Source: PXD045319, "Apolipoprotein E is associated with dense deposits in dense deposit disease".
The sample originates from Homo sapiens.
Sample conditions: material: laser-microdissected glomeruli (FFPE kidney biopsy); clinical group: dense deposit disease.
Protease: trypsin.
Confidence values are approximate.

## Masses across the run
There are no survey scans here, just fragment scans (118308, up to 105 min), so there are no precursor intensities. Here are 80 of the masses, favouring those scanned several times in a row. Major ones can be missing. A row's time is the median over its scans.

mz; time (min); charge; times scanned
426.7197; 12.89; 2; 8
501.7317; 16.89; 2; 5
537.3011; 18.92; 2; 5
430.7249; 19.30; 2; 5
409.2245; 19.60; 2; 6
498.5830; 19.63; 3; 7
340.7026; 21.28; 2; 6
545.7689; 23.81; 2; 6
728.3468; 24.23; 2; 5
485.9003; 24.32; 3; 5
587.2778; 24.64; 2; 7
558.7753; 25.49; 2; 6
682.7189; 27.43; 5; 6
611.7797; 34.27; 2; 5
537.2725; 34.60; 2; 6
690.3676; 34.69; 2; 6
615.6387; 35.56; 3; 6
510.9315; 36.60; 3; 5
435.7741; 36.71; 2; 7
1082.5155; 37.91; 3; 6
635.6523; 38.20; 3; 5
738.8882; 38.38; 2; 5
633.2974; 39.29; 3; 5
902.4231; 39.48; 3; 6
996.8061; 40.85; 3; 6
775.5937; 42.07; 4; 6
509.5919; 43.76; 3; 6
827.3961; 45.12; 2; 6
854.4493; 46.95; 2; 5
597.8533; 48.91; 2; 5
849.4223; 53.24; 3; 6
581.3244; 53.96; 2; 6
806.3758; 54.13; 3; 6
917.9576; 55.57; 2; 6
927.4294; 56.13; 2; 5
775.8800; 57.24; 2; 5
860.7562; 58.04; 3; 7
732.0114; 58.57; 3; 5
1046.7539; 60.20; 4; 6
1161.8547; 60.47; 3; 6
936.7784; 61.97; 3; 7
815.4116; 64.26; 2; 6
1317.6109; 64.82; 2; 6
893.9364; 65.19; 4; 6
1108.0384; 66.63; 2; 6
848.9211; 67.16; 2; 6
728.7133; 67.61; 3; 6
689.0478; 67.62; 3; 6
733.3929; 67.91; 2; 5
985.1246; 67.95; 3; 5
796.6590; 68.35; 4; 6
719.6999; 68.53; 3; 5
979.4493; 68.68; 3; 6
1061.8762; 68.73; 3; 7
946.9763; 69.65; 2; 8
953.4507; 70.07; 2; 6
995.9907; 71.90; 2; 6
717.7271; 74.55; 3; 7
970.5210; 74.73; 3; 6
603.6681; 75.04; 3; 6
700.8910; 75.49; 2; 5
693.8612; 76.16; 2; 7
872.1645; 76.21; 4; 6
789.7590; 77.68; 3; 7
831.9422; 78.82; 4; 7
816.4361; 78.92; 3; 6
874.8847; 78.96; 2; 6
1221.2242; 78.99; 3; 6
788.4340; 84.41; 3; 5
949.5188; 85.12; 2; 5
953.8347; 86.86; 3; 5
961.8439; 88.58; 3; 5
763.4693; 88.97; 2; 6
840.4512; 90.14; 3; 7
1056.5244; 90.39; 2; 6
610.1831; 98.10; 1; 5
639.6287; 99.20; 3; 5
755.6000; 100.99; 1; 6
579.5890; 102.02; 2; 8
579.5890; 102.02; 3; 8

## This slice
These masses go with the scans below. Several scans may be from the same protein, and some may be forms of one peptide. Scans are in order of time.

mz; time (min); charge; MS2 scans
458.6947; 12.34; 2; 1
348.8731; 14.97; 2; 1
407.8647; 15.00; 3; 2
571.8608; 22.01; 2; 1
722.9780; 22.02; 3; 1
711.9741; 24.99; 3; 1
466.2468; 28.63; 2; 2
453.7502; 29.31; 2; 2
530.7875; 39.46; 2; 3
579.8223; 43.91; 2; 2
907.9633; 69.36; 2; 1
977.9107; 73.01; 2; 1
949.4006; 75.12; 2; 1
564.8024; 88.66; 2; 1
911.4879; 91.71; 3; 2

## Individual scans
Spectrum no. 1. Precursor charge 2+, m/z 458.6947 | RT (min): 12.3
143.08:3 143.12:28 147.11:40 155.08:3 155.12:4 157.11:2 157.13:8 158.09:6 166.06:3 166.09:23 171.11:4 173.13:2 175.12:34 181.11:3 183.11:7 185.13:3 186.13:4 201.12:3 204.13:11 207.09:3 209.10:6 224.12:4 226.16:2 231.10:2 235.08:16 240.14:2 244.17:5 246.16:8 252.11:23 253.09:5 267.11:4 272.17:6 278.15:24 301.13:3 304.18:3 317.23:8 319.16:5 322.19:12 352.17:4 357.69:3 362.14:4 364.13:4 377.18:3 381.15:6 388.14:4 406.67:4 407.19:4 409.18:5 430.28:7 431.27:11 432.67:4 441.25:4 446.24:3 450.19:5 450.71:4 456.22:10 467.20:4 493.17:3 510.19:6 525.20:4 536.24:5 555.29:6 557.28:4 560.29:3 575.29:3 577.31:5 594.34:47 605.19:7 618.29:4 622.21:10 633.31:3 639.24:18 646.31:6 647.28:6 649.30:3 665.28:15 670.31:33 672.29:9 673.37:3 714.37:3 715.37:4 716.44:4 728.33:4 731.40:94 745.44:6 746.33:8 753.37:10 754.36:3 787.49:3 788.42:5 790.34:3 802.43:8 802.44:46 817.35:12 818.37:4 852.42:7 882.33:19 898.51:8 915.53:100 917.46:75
Identified fragments: 147.11: y1+ | 278.15: y2+ | 252.11: b2+ | 639.24: b5+ | 235.08: b2-NH3+ | 665.28: y5+ | 622.21: b5-NH3+ | 381.15: b3+ | 510.19: b4+ | 536.24: y4+ | 450.19: precursor-NH3++ | 224.12: a2+ | 364.13: b3-NH3+ | 493.17: b4-NH3+
Peptide call: NHEEEMK (0.99)

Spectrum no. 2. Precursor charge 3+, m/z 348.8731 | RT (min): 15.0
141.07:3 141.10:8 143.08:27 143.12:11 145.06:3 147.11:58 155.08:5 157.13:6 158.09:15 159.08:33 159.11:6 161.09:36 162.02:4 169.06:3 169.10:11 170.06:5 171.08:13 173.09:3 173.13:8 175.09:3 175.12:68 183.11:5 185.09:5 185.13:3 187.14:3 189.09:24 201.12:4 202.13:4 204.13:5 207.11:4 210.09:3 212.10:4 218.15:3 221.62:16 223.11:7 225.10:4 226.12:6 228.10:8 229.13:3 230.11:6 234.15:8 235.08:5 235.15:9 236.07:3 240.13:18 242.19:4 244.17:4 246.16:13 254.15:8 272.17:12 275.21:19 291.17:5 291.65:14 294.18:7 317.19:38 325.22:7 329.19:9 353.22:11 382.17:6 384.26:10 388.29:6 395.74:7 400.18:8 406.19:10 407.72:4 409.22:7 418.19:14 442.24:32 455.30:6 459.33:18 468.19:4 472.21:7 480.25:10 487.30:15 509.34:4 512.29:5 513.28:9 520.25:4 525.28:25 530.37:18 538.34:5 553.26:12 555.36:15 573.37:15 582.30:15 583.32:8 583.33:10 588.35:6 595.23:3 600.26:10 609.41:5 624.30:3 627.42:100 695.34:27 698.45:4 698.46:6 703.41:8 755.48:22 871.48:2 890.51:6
Identified fragments: 627.42: y6+ | 147.11: y1+ | 161.09: a2+ | 189.09: b2+ | 755.48: y8+ | 275.21: y2+ | 530.37: y5+ | 240.13: int(APA) | 459.33: y4+ | 418.19: b5+ | 171.08: b2-H2O+ | 353.22: int(PAAI) | 384.26: int(AAIK) | 230.11: int(TGA) | 388.29: y3+ | 226.12: int(GAP) | 698.46: y7+ | 212.10: int(TGA-H2O)
Peptide call: TSTGAPAAIKK (0.99)

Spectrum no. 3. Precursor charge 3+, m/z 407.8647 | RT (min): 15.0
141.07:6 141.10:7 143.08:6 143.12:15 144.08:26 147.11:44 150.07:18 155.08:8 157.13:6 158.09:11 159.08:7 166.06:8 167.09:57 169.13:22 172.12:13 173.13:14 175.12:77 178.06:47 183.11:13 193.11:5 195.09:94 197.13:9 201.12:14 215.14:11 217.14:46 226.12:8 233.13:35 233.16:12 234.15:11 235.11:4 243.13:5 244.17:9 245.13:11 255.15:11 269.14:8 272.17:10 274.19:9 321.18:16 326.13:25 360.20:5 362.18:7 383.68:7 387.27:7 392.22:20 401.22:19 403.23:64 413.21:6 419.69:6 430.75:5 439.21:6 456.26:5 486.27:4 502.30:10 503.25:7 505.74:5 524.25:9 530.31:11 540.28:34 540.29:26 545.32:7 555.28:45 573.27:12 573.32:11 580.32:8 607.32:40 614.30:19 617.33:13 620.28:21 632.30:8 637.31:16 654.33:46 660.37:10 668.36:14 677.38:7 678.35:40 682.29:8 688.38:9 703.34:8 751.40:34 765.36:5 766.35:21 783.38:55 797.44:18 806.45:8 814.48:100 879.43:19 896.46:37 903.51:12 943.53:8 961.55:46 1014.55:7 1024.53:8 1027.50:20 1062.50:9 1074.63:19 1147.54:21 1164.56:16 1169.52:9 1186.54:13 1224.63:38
Identified fragments: 195.09: b2+ | 175.12: y1+ | 403.23: y3+ | 167.09: a2+ | 783.38: y6+ | 654.33: y5+ | 896.46: y7+ | 540.29: y4+ | 326.13: b3+ | 1147.54: y9-NH3+ | 766.35: y6-NH3+ | 1027.50: y8+ | 879.43: y7-NH3+ | 637.31: y5-NH3+ | 1164.56: y9+ | 158.09: y1-NH3+ | 682.29: b6+ | 383.68: y6-NH3++ | 439.21: b4+ | 505.74: y8-NH3++ | 765.36: y6-H2O+
Peptide call: GHMLENHVER (0.99)

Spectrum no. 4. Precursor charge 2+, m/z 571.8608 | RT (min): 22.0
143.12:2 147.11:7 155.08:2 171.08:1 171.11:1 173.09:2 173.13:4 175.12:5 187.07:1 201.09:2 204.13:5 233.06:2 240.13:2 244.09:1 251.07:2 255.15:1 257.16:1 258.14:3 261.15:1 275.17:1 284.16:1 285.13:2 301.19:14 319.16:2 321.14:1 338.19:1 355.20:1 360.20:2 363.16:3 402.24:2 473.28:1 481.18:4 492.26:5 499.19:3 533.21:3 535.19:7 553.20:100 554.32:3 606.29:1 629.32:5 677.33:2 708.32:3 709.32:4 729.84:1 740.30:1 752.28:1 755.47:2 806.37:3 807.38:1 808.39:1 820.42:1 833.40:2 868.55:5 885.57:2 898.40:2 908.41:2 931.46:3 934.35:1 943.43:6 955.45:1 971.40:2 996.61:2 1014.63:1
Identified fragments: 147.11: y1+ | 868.55: b7+ | 258.14: b2+ | 755.47: b6+ | 885.57: y7+ | 996.61: b8+ | 240.13: b2-H2O+ | 275.17: y2+ | 1014.63: y8+ | 257.16: y2-H2O+
Peptide call: KELK[Methyl]ELIQK (0.35)

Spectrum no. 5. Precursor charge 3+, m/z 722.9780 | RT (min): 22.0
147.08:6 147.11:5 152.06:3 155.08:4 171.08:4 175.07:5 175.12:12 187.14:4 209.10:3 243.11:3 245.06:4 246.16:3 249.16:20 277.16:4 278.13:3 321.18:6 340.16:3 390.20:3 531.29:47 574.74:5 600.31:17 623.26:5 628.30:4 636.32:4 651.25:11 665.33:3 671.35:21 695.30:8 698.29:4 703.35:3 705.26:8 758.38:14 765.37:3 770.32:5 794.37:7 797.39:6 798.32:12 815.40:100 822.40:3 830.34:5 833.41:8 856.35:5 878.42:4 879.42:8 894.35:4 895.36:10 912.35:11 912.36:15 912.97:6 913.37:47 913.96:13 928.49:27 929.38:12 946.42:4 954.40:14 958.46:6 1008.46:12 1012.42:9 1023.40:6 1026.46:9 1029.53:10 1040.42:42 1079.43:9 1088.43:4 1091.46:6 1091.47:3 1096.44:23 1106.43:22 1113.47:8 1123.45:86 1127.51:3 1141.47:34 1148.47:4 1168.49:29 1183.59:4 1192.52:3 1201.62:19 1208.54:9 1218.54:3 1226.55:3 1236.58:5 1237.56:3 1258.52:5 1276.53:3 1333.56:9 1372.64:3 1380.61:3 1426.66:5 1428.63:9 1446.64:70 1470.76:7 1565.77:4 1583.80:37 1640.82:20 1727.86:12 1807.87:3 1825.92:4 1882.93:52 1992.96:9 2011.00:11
Identified fragments: 815.40: y9-H3PO4+ | 1123.45: b10-H2O+ | 913.37: y9+ | 531.29: y5+ | 1040.42: b9+ | 1141.47: b10+ | 928.49: y10-H3PO4+ | 671.35: y7-H3PO4+ | 600.31: y6-H3PO4+ | 912.36: b8+ | 758.38: y8-H3PO4+ | 798.32: b7+ | 175.12: y1+ | 651.25: b6+ | 1029.53: y11-H3PO4+ | 895.36: y9-H2O+ | 1012.42: a9+ | 1026.46: y10+ | 1113.47: a10+ | 147.08: a2+ | 1023.40: b9-NH3+ | 623.26: a6+ | 175.07: b2+ | 856.35: y8+ | 770.32: a7+ | 636.32: y13-H3PO4++ | 698.29: y6+ | 894.35: b8-H2O+ | 1127.51: y11+ | 246.16: y2+ | 1237.56: y12-H2O+ | 243.11: int(NQ)
Peptide call: SSSDHHFNQTIGSAS[Phospho]PSTAR (0.99)

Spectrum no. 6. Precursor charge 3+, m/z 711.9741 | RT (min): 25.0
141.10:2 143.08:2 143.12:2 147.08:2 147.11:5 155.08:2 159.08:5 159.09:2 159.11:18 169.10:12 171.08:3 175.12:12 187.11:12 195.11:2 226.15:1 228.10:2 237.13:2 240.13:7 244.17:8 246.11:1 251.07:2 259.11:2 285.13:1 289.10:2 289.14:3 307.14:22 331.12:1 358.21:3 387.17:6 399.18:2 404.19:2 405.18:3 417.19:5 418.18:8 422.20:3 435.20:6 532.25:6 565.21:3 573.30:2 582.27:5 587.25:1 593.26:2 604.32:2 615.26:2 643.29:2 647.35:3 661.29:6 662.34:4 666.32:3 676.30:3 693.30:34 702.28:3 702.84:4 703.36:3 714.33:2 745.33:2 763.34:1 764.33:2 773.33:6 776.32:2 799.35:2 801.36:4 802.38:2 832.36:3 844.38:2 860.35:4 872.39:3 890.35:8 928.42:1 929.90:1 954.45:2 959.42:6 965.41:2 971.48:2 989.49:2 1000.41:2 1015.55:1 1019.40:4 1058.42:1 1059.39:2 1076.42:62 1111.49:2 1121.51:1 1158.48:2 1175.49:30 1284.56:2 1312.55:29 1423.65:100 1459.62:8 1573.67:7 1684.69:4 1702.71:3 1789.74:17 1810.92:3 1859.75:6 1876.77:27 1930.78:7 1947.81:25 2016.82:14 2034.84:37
Identified fragments: 1076.42: y9+ | 2034.84: y18+ | 1175.49: y10+ | 1312.55: y11+ | 1876.77: y16+ | 1947.81: y17+ | 159.11: a2+ | 1789.74: y15+ | 2016.82: y18-H2O+ | 175.12: y1+ | 187.11: b2+ | 169.10: b2-H2O+ | 890.35: y7+ | 1459.62: y12+ | 240.13: b3-H2O+ | 1573.67: y13+ | 1930.78: y17-NH3+ | 661.29: y5+ | 1859.75: y16-NH3+ | 532.25: y4+ | 959.42: b9+ | 159.08: int(SA) | 1019.40: y8+ | 1684.69: y14-H2O+ | 1702.71: y14+ | 1059.39: y9-NH3+ | 399.18: int(NFH) | 776.32: y6+ | 965.41: y17-H2O++ | 237.13: int(HV) | 228.10: int(SAS-H2O) | 643.29: y5-H2O+ | 285.13: int(FH) | 246.11: int(SAS) | 331.12: int(SEN) | 1058.42: y9-H2O+
Peptide call: VSASSENFHVGENDENQDR (0.99)

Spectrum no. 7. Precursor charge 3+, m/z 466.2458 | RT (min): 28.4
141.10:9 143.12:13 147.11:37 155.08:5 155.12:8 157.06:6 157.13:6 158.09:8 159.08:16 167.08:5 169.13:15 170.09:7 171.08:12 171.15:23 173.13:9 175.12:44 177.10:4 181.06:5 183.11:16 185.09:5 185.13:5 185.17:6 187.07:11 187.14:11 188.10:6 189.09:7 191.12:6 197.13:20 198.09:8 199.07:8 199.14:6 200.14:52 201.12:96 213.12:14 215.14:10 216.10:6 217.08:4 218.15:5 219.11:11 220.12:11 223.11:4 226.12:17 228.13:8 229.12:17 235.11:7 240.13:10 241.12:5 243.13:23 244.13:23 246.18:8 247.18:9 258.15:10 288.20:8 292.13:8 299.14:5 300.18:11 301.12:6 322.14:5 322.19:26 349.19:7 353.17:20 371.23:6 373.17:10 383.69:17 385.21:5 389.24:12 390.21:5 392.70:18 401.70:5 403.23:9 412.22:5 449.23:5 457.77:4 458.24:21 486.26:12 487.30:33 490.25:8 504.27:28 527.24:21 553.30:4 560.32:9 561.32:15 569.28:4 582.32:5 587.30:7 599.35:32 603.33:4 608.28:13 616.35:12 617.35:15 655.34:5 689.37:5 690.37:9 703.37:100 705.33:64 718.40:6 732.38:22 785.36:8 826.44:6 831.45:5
Identified fragments: 201.12: b2+ | 175.12: y1+ | 732.38: y6+ | 183.11: b2-H2O+ | 403.23: y3+ | 173.13: a2+ | 288.20: y2+ | 158.09: y1-NH3+ | 449.23: b4+ | 603.33: y5+
Peptide call: LSFTSQELSDLR via the M+1 peak (0.90)

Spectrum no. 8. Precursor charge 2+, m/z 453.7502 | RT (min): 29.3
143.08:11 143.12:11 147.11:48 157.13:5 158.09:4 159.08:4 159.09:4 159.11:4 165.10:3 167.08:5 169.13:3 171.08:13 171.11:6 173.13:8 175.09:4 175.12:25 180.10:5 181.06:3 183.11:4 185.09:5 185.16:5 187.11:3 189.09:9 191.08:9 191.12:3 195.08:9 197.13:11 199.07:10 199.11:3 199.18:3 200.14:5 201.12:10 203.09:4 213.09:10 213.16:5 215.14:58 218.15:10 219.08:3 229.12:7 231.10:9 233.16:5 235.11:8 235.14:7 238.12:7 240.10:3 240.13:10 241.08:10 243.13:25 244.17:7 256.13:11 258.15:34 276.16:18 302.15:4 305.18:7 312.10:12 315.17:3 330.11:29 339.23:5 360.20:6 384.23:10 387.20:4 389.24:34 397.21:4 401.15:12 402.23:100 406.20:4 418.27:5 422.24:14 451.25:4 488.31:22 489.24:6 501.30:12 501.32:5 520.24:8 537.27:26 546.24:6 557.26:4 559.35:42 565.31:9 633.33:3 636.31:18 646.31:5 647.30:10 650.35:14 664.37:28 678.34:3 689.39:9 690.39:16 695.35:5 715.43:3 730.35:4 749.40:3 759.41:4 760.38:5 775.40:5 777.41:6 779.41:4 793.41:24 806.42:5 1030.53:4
Identified fragments: 402.23: y4+ | 215.14: a2+ | 147.11: y1+ | 664.37: y6+ | 243.13: b2+ | 793.41: y7+ | 501.30: y5+ | 256.13: int(PSA) | 218.15: y2+ | 384.23: y4-H2O+ | 201.12: y2-NH3+ | 238.12: int(PSA-H2O) | 305.18: y3+ | 489.24: int(EYVP) | 200.14: y2-H2O+ | 760.38: b7+ | 775.40: y7-H2O+ | 397.21: y7++ | 406.20: b3+
Peptide call: LEYVPSAK (0.99)

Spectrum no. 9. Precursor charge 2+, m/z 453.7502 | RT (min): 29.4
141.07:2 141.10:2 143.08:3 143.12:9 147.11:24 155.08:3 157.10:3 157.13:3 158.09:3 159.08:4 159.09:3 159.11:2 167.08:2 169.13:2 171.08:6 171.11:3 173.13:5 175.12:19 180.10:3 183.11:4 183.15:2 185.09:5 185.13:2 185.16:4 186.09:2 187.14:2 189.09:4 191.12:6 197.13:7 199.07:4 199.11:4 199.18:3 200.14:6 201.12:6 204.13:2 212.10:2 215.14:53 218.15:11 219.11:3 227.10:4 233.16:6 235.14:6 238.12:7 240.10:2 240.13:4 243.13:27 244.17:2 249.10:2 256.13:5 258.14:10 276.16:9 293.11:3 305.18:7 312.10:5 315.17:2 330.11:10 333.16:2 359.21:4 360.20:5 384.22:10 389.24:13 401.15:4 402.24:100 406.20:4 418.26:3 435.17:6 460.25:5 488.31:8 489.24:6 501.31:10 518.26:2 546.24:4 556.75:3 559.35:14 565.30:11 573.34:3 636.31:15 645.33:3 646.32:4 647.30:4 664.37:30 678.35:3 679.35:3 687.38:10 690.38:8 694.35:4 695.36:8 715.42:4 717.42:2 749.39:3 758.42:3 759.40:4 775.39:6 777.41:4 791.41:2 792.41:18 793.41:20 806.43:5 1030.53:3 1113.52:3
The same precursor as scan 8 and at about the same time. The peaks in common include that scan's b3+, y1+, y2+, y3+, y4+, y5+, y6+ and y7+.
Identified fragments: 402.24: y4+ | 215.14: a2+ | 664.37: y6+ | 243.13: b2+ | 147.11: y1+ | 793.41: y7+ | 218.15: y2+ | 501.31: y5+ | 384.22: y4-H2O+ | 238.12: int(PSA-H2O) | 197.13: int(VP) | 305.18: y3+ | 200.14: y2-H2O+ | 201.12: y2-NH3+ | 256.13: int(PSA) | 185.09: int(PS) | 406.20: b3+ | 159.08: int(SA) | 293.11: int(EY) | 157.10: int(PS-CO) | 167.08: int(PS-H2O) | 141.07: int(SA-H2O) | 169.13: int(VP-CO)
Peptide call: LEYVPSAK (0.99)

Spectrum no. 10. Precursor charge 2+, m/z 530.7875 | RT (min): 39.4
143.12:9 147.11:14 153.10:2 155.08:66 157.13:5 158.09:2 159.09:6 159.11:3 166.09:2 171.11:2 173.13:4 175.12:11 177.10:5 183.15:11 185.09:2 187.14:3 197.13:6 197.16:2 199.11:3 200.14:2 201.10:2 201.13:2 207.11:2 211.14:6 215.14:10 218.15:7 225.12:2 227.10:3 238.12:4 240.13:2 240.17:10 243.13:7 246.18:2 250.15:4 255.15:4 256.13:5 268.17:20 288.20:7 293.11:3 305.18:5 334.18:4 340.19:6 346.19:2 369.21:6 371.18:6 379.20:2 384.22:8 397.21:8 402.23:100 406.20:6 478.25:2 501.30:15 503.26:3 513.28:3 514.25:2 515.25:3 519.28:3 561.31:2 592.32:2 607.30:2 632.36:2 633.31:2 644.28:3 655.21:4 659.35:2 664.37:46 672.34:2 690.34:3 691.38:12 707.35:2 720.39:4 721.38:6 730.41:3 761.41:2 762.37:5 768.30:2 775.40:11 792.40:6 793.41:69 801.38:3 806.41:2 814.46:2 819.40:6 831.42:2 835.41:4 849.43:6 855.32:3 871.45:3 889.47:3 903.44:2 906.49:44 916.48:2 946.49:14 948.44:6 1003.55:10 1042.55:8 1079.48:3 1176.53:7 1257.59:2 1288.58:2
Compared with scan 8, the neutral mass is about 154.07 Da heavier. The peaks in common include scan 8's y1+, y2+, y3+, y4+, y5+, y6+ and y7+. Moved by the same mass: scan 8's b2+ to 397.21 (b4+ here).
Identified fragments: 402.23: y4+ | 793.41: y7+ | 155.08: b2+ | 664.37: y6+ | 906.49: y8+ | 268.17: b3+ | 501.30: y5+ | 147.11: y1+ | 183.15: int(PL-CO) | 775.40: y7-H2O+ | 1003.55: y9+ | 240.17: a3+ | 215.14: int(LE-CO) | 397.21: b4+ | 384.22: y4-H2O+ | 243.13: int(LE) | 218.15: y2+ | 211.14: int(PL) | 369.21: a4+ | 197.13: int(VP) | 406.20: int(LEY) | 340.19: int(PLE) | 305.18: y3+ | 256.13: int(PSA) | 250.15: b3-H2O+ | 238.12: int(PSA-H2O) | 293.11: int(EY) | 889.47: y8-NH3+ | 379.20: b4-H2O+ | 185.09: int(PS) | 201.13: y2-NH3+ | 225.12: int(LE-H2O) | 200.14: y2-H2O+
Peptide call: GPLEYVPSAK (0.99)

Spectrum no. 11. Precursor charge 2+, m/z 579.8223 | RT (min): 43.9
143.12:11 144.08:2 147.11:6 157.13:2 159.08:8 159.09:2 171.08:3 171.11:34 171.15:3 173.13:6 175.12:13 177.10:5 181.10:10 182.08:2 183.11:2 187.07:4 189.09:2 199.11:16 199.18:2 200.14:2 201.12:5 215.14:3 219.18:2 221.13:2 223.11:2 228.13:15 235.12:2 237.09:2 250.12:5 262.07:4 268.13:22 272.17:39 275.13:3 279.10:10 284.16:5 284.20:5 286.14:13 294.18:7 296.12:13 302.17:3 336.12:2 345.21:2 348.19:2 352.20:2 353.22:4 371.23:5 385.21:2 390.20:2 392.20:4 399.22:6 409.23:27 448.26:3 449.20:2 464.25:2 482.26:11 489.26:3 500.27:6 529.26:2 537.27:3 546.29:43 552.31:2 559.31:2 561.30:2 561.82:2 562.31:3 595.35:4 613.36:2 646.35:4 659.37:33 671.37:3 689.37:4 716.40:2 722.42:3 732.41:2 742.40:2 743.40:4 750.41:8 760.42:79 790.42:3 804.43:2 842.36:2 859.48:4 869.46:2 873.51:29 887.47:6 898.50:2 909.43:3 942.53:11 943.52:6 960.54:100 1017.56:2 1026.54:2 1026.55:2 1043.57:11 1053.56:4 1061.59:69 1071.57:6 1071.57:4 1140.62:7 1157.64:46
Identified fragments: 960.54: y8+ | 760.42: y6+ | 1061.59: y9+ | 546.29: y4+ | 272.17: y2+ | 171.11: a2+ | 659.37: y5+ | 873.51: y7+ | 409.23: y3+ | 268.13: b3-H2O+ | 199.11: b2+ | 175.12: y1+ | 286.14: b3+ | 1043.57: y9-H2O+ | 942.53: y8-H2O+ | 482.26: b5-H2O+ | 181.10: b2-H2O+ | 750.41: b7+ | 943.52: y8-NH3+ | 173.13: int(SL-CO) | 399.22: b4+ | 500.27: b5+ | 887.47: b8+ | 201.12: int(SL) | 371.23: a4+ | 284.16: int(TSL-H2O) | 859.48: a8+ | 743.40: y6-NH3+ | 595.35: b6-H2O+ | 215.14: int(LT) | 489.26: int(TIHH) | 722.42: a7+ | 171.08: int(TS-H2O) | 302.17: int(TSL) | 869.46: b8-H2O+ | 732.41: b7-H2O+ | 189.09: int(TS) | 352.20: int(TIH) | 613.36: b6+ | 183.11: int(SL-H2O) | 529.26: y4-NH3+ | 742.40: y6-H2O+ | 235.12: int(HP)
Peptide call: PTSLTIHHPR (0.99)

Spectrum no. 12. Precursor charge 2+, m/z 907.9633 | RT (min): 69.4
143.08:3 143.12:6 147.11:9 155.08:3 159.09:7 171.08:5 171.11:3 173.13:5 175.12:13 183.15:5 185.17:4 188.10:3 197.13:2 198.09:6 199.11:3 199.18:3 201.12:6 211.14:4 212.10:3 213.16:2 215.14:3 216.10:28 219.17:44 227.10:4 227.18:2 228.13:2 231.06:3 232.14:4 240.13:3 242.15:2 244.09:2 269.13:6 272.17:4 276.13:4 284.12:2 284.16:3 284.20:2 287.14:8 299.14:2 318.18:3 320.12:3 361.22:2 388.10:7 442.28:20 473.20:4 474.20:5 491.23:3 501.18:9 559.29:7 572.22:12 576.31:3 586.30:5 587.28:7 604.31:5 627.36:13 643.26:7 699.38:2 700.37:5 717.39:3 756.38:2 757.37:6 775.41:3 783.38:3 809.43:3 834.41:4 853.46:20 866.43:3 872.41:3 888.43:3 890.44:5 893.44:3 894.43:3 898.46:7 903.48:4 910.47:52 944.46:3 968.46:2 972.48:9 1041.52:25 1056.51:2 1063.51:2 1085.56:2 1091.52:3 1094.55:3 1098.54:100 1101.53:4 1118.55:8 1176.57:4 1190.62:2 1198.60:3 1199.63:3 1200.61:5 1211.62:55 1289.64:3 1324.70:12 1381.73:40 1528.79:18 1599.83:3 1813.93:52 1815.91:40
Identified fragments: 1098.54: y11+ | 1211.62: y12+ | 910.47: y9+ | 1381.73: y14+ | 216.10: b2+ | 1041.52: y10+ | 853.46: y8+ | 442.28: y4+ | 1528.79: y15+ | 627.36: y6+ | 175.12: y1+ | 1324.70: y13+ | 287.14: b3+ | 587.28: b6-NH3+ | 198.09: b2-H2O+ | 269.13: b3-H2O+ | 143.12: int(GL-CO) | 586.30: b6-H2O+ | 474.20: b5-NH3+ | 604.31: b6+ | 700.37: b7-NH3+ | 183.15: int(PL-CO) | 232.14: y2+ | 276.13: int(AFG) | 227.10: int(PE) | 211.14: int(PL) | 944.46: b10-H2O+ | 155.08: int(GP) | 893.44: y9-NH3+ | 717.39: b7+ | 318.18: int(FGL) | 199.18: int(LL-CO) | 188.10: a2+ | 1599.83: y16+ | 576.31: a6+ | 491.23: b5+ | 171.11: int(GL) | 888.43: b9-NH3+ | 199.11: int(PE-CO) | 284.20: int(GLL) | 699.38: b7-H2O+ | 284.12: int(GPE) | 227.18: int(LL)
Peptide call: NTAFGLLGMGPEGQPLGR (0.99)

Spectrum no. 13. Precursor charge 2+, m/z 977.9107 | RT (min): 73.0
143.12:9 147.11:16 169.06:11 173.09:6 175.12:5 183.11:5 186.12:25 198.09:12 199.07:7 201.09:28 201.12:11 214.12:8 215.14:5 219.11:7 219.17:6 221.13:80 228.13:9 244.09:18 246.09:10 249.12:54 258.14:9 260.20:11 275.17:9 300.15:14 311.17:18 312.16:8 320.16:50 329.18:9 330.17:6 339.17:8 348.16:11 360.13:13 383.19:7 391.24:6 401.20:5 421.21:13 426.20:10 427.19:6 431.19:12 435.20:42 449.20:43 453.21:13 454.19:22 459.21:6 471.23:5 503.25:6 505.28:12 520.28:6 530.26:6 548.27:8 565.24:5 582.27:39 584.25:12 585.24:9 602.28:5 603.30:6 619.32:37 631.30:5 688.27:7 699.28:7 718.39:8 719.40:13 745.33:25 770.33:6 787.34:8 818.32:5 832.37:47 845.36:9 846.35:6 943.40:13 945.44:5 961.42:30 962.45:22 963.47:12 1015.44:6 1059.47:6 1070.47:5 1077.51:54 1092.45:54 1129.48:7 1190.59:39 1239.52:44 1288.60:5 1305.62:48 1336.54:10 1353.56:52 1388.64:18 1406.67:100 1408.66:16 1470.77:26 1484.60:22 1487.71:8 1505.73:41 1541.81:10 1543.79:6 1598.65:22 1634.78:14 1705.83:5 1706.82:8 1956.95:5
Identified fragments: 1092.45: y8+ | 1353.56: y10+ | 832.37: y6+ | 1239.52: y9+ | 435.20: y3+ | 582.27: y4+ | 961.42: y7+ | 745.33: y5+ | 1484.60: y11+ | 1598.65: y12+ | 454.19: b5-NH3+ | 244.09: b3+ | 147.11: y1+ | 360.13: int(NMN) | 943.40: y7-H2O+ | 453.21: b5-H2O+ | 584.25: b6-H2O+ | 169.06: b2-H2O+ | 1336.54: y10-NH3+ | 845.36: b8-H2O+ | 275.17: y2+ | 258.14: y2-NH3+ | 228.13: int(GGL) | 339.17: b4-H2O+ | 699.28: b7-NH3+ | 846.35: b8-NH3+ | 565.24: y4-NH3+
Peptide call: EGGLNMNFMESYFC[Carbamidomethyl]QK (0.99)
Probable co-eluting peptide: TFAEVTDLDNEVNNMLK [z=2] - 249.12: b2+ | 260.20: y2+ | 320.16: b3+ | 391.24: y3+ | 449.20: b4+ | 505.28: y4+ | 548.27: b5+ | 619.32: y5+ | 718.39: y6+

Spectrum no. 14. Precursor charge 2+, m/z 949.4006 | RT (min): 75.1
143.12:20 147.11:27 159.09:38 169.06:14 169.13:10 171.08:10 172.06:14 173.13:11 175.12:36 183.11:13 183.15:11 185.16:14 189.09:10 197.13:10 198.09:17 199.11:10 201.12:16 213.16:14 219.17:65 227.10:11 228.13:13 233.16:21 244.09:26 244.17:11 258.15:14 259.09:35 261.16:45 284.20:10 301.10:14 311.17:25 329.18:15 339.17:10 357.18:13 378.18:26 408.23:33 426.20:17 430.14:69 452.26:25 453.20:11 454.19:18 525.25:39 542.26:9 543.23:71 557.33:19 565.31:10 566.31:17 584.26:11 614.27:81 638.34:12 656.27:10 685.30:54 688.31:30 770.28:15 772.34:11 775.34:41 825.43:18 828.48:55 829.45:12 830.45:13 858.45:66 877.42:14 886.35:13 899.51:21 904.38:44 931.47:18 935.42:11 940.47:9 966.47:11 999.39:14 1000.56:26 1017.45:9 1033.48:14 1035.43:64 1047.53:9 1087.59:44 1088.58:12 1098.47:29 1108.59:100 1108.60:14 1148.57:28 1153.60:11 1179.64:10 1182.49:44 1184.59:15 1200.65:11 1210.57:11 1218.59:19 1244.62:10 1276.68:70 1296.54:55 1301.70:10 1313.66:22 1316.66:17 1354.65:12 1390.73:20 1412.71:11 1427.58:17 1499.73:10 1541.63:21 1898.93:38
Compared with scan 13, this peptide measures about 57.02 Da lighter. Recurring here: that scan's b3+ and y1+. Shifted by that mass: that scan's y3+ to 378.18, y4+ to 525.25, y5+ to 688.31, y6+ to 775.34, y7+ to 904.38.
Identified fragments: 1035.43: y8+ | 1296.54: y10+ | 1182.49: y9+ | 904.38: y7+ | 775.34: y6+ | 525.25: y4+ | 688.31: y5+ | 147.11: y1+ | 378.18: y3+ | 244.09: b3+ | 1541.63: y12+ | 454.19: b5-NH3+ | 1427.58: y11+ | 329.18: a4+ | 169.06: b2-H2O+ | 258.15: y2-NH3+ | 228.13: int(GGL) | 357.18: b4+ | 453.20: b5-H2O+ | 584.26: b6-H2O+ | 339.17: b4-H2O+
Peptide call: EGGLNMNFMESYFCQK (0.99)

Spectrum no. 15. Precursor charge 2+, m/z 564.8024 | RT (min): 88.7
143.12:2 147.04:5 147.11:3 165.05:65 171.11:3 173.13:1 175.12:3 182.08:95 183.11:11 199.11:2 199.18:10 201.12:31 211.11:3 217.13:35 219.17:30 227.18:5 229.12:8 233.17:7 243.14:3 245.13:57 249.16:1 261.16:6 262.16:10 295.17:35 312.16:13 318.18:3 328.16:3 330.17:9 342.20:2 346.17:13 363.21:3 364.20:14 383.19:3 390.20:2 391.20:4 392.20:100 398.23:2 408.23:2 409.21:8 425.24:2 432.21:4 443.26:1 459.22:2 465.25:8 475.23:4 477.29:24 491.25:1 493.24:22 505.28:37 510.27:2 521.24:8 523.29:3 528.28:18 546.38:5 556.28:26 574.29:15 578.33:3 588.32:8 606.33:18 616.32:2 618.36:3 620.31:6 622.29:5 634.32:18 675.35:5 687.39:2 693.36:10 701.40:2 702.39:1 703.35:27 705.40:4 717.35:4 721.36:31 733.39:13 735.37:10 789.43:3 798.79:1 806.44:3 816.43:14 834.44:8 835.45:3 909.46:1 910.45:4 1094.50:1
Identified fragments: 392.20: int(PFF) | 182.08: y1+ | 505.28: int(PFFI) | 295.17: y2+ | 201.12: a2+ | 721.36: b6+ | 703.35: b6-H2O+ | 556.28: b5-H2O+ | 493.24: int(TPFF) | 574.29: b5+ | 816.43: b7-H2O+ | 312.16: b3-H2O+ | 346.17: int(TPF) | 693.36: a6+ | 330.17: b3+ | 229.12: b2+ | 409.21: b4-H2O+ | 834.44: b7+ | 211.11: b2-H2O+ | 806.44: a7+ | 328.16: int(TPF-H2O) | 618.36: int(PFFII) | 408.23: int(FFI) | 702.39: y5+
Peptide call: EVTPFFIIY (0.99)

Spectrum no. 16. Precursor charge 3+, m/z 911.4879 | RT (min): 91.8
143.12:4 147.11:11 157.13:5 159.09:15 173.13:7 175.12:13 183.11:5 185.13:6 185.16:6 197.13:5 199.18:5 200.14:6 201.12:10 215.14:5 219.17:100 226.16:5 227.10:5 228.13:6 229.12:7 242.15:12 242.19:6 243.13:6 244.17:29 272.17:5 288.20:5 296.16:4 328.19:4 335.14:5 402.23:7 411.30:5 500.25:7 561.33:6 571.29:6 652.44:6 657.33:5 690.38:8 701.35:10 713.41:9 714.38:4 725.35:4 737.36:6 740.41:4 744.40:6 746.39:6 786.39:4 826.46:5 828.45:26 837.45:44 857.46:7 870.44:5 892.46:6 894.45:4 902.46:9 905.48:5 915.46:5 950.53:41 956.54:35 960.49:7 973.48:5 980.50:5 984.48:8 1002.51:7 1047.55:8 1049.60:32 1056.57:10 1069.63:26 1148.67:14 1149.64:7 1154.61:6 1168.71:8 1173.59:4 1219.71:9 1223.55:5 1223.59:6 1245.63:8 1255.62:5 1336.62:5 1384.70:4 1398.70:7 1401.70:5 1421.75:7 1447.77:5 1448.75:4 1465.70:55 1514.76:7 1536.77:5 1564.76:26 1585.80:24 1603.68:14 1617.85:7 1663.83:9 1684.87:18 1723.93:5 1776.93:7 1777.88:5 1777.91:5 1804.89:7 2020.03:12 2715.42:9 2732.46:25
Identified fragments: 1465.70: b12+ | 956.54: y8+ | 244.17: y2+ | 828.45: y7+ | 1564.76: b13+ | 1069.63: y9+ | 2732.46: precursor+ | 2020.03: b17+ | 147.11: y1+ | 1663.83: b14+ | 713.41: y6+ | 1168.71: y10+ | 690.38: y12-NH3++ | 1776.93: b15+ | 1223.55: b10+ | 335.14: b3+ | 905.48: precursor-H2O+++ | 1536.77: a13+ | 226.16: y2-H2O+ | 328.19: int(EVV)
Peptide call: YGNFDILRDELEVVLKDVLQEPK (0.90)

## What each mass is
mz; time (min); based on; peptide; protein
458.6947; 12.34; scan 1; NHEEEMK; KRT10 (or a close relative), a contaminant
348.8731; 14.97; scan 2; TSTGAPAAIKK; CAPG
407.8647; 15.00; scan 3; GHMLENHVER; ITIH1
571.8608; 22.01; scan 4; KELK[Methyl]ELIQK (only a guess); S100A6, if the peptide is right
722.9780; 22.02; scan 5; SSSDHHFNQTIGSAS[Phospho]PSTAR; DSG1, a contaminant
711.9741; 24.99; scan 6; VSASSENFHVGENDENQDR; SLC6A14
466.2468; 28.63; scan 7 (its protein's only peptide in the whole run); LSFTSQELSDLR via the M+1 peak; ZNFX1 (rests on one peptide)
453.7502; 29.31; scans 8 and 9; LEYVPSAK; MVP
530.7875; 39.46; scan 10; GPLEYVPSAK; MVP
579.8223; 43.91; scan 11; PTSLTIHHPR; DSG1, a contaminant
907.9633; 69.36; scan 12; NTAFGLLGMGPEGQPLGR; MVP
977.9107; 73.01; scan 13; EGGLNMNFMESYFC[Carbamidomethyl]QK; DSG1, a contaminant
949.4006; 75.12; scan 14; EGGLNMNFMESYFCQK; DSG1, a contaminant
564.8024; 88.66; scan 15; EVTPFFIIY; DSG1, a contaminant
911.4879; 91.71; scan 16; YGNFDILRDELEVVLKDVLQEPK; MME

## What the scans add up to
- Scans 5, 11, 13, 14 and 15: 4 peptides of Desmoglein-1 (DSG1, Q02413), a common contaminant. These scans cover residues 118-126, 686-701, 906-915 and 1017-1036 of its 1049 residues.
- Scans 8, 9, 10 and 12: 3 peptides of Major vault protein (MVP, Q14764). These scans cover residues 361-370 and 843-860 of its 893 residues.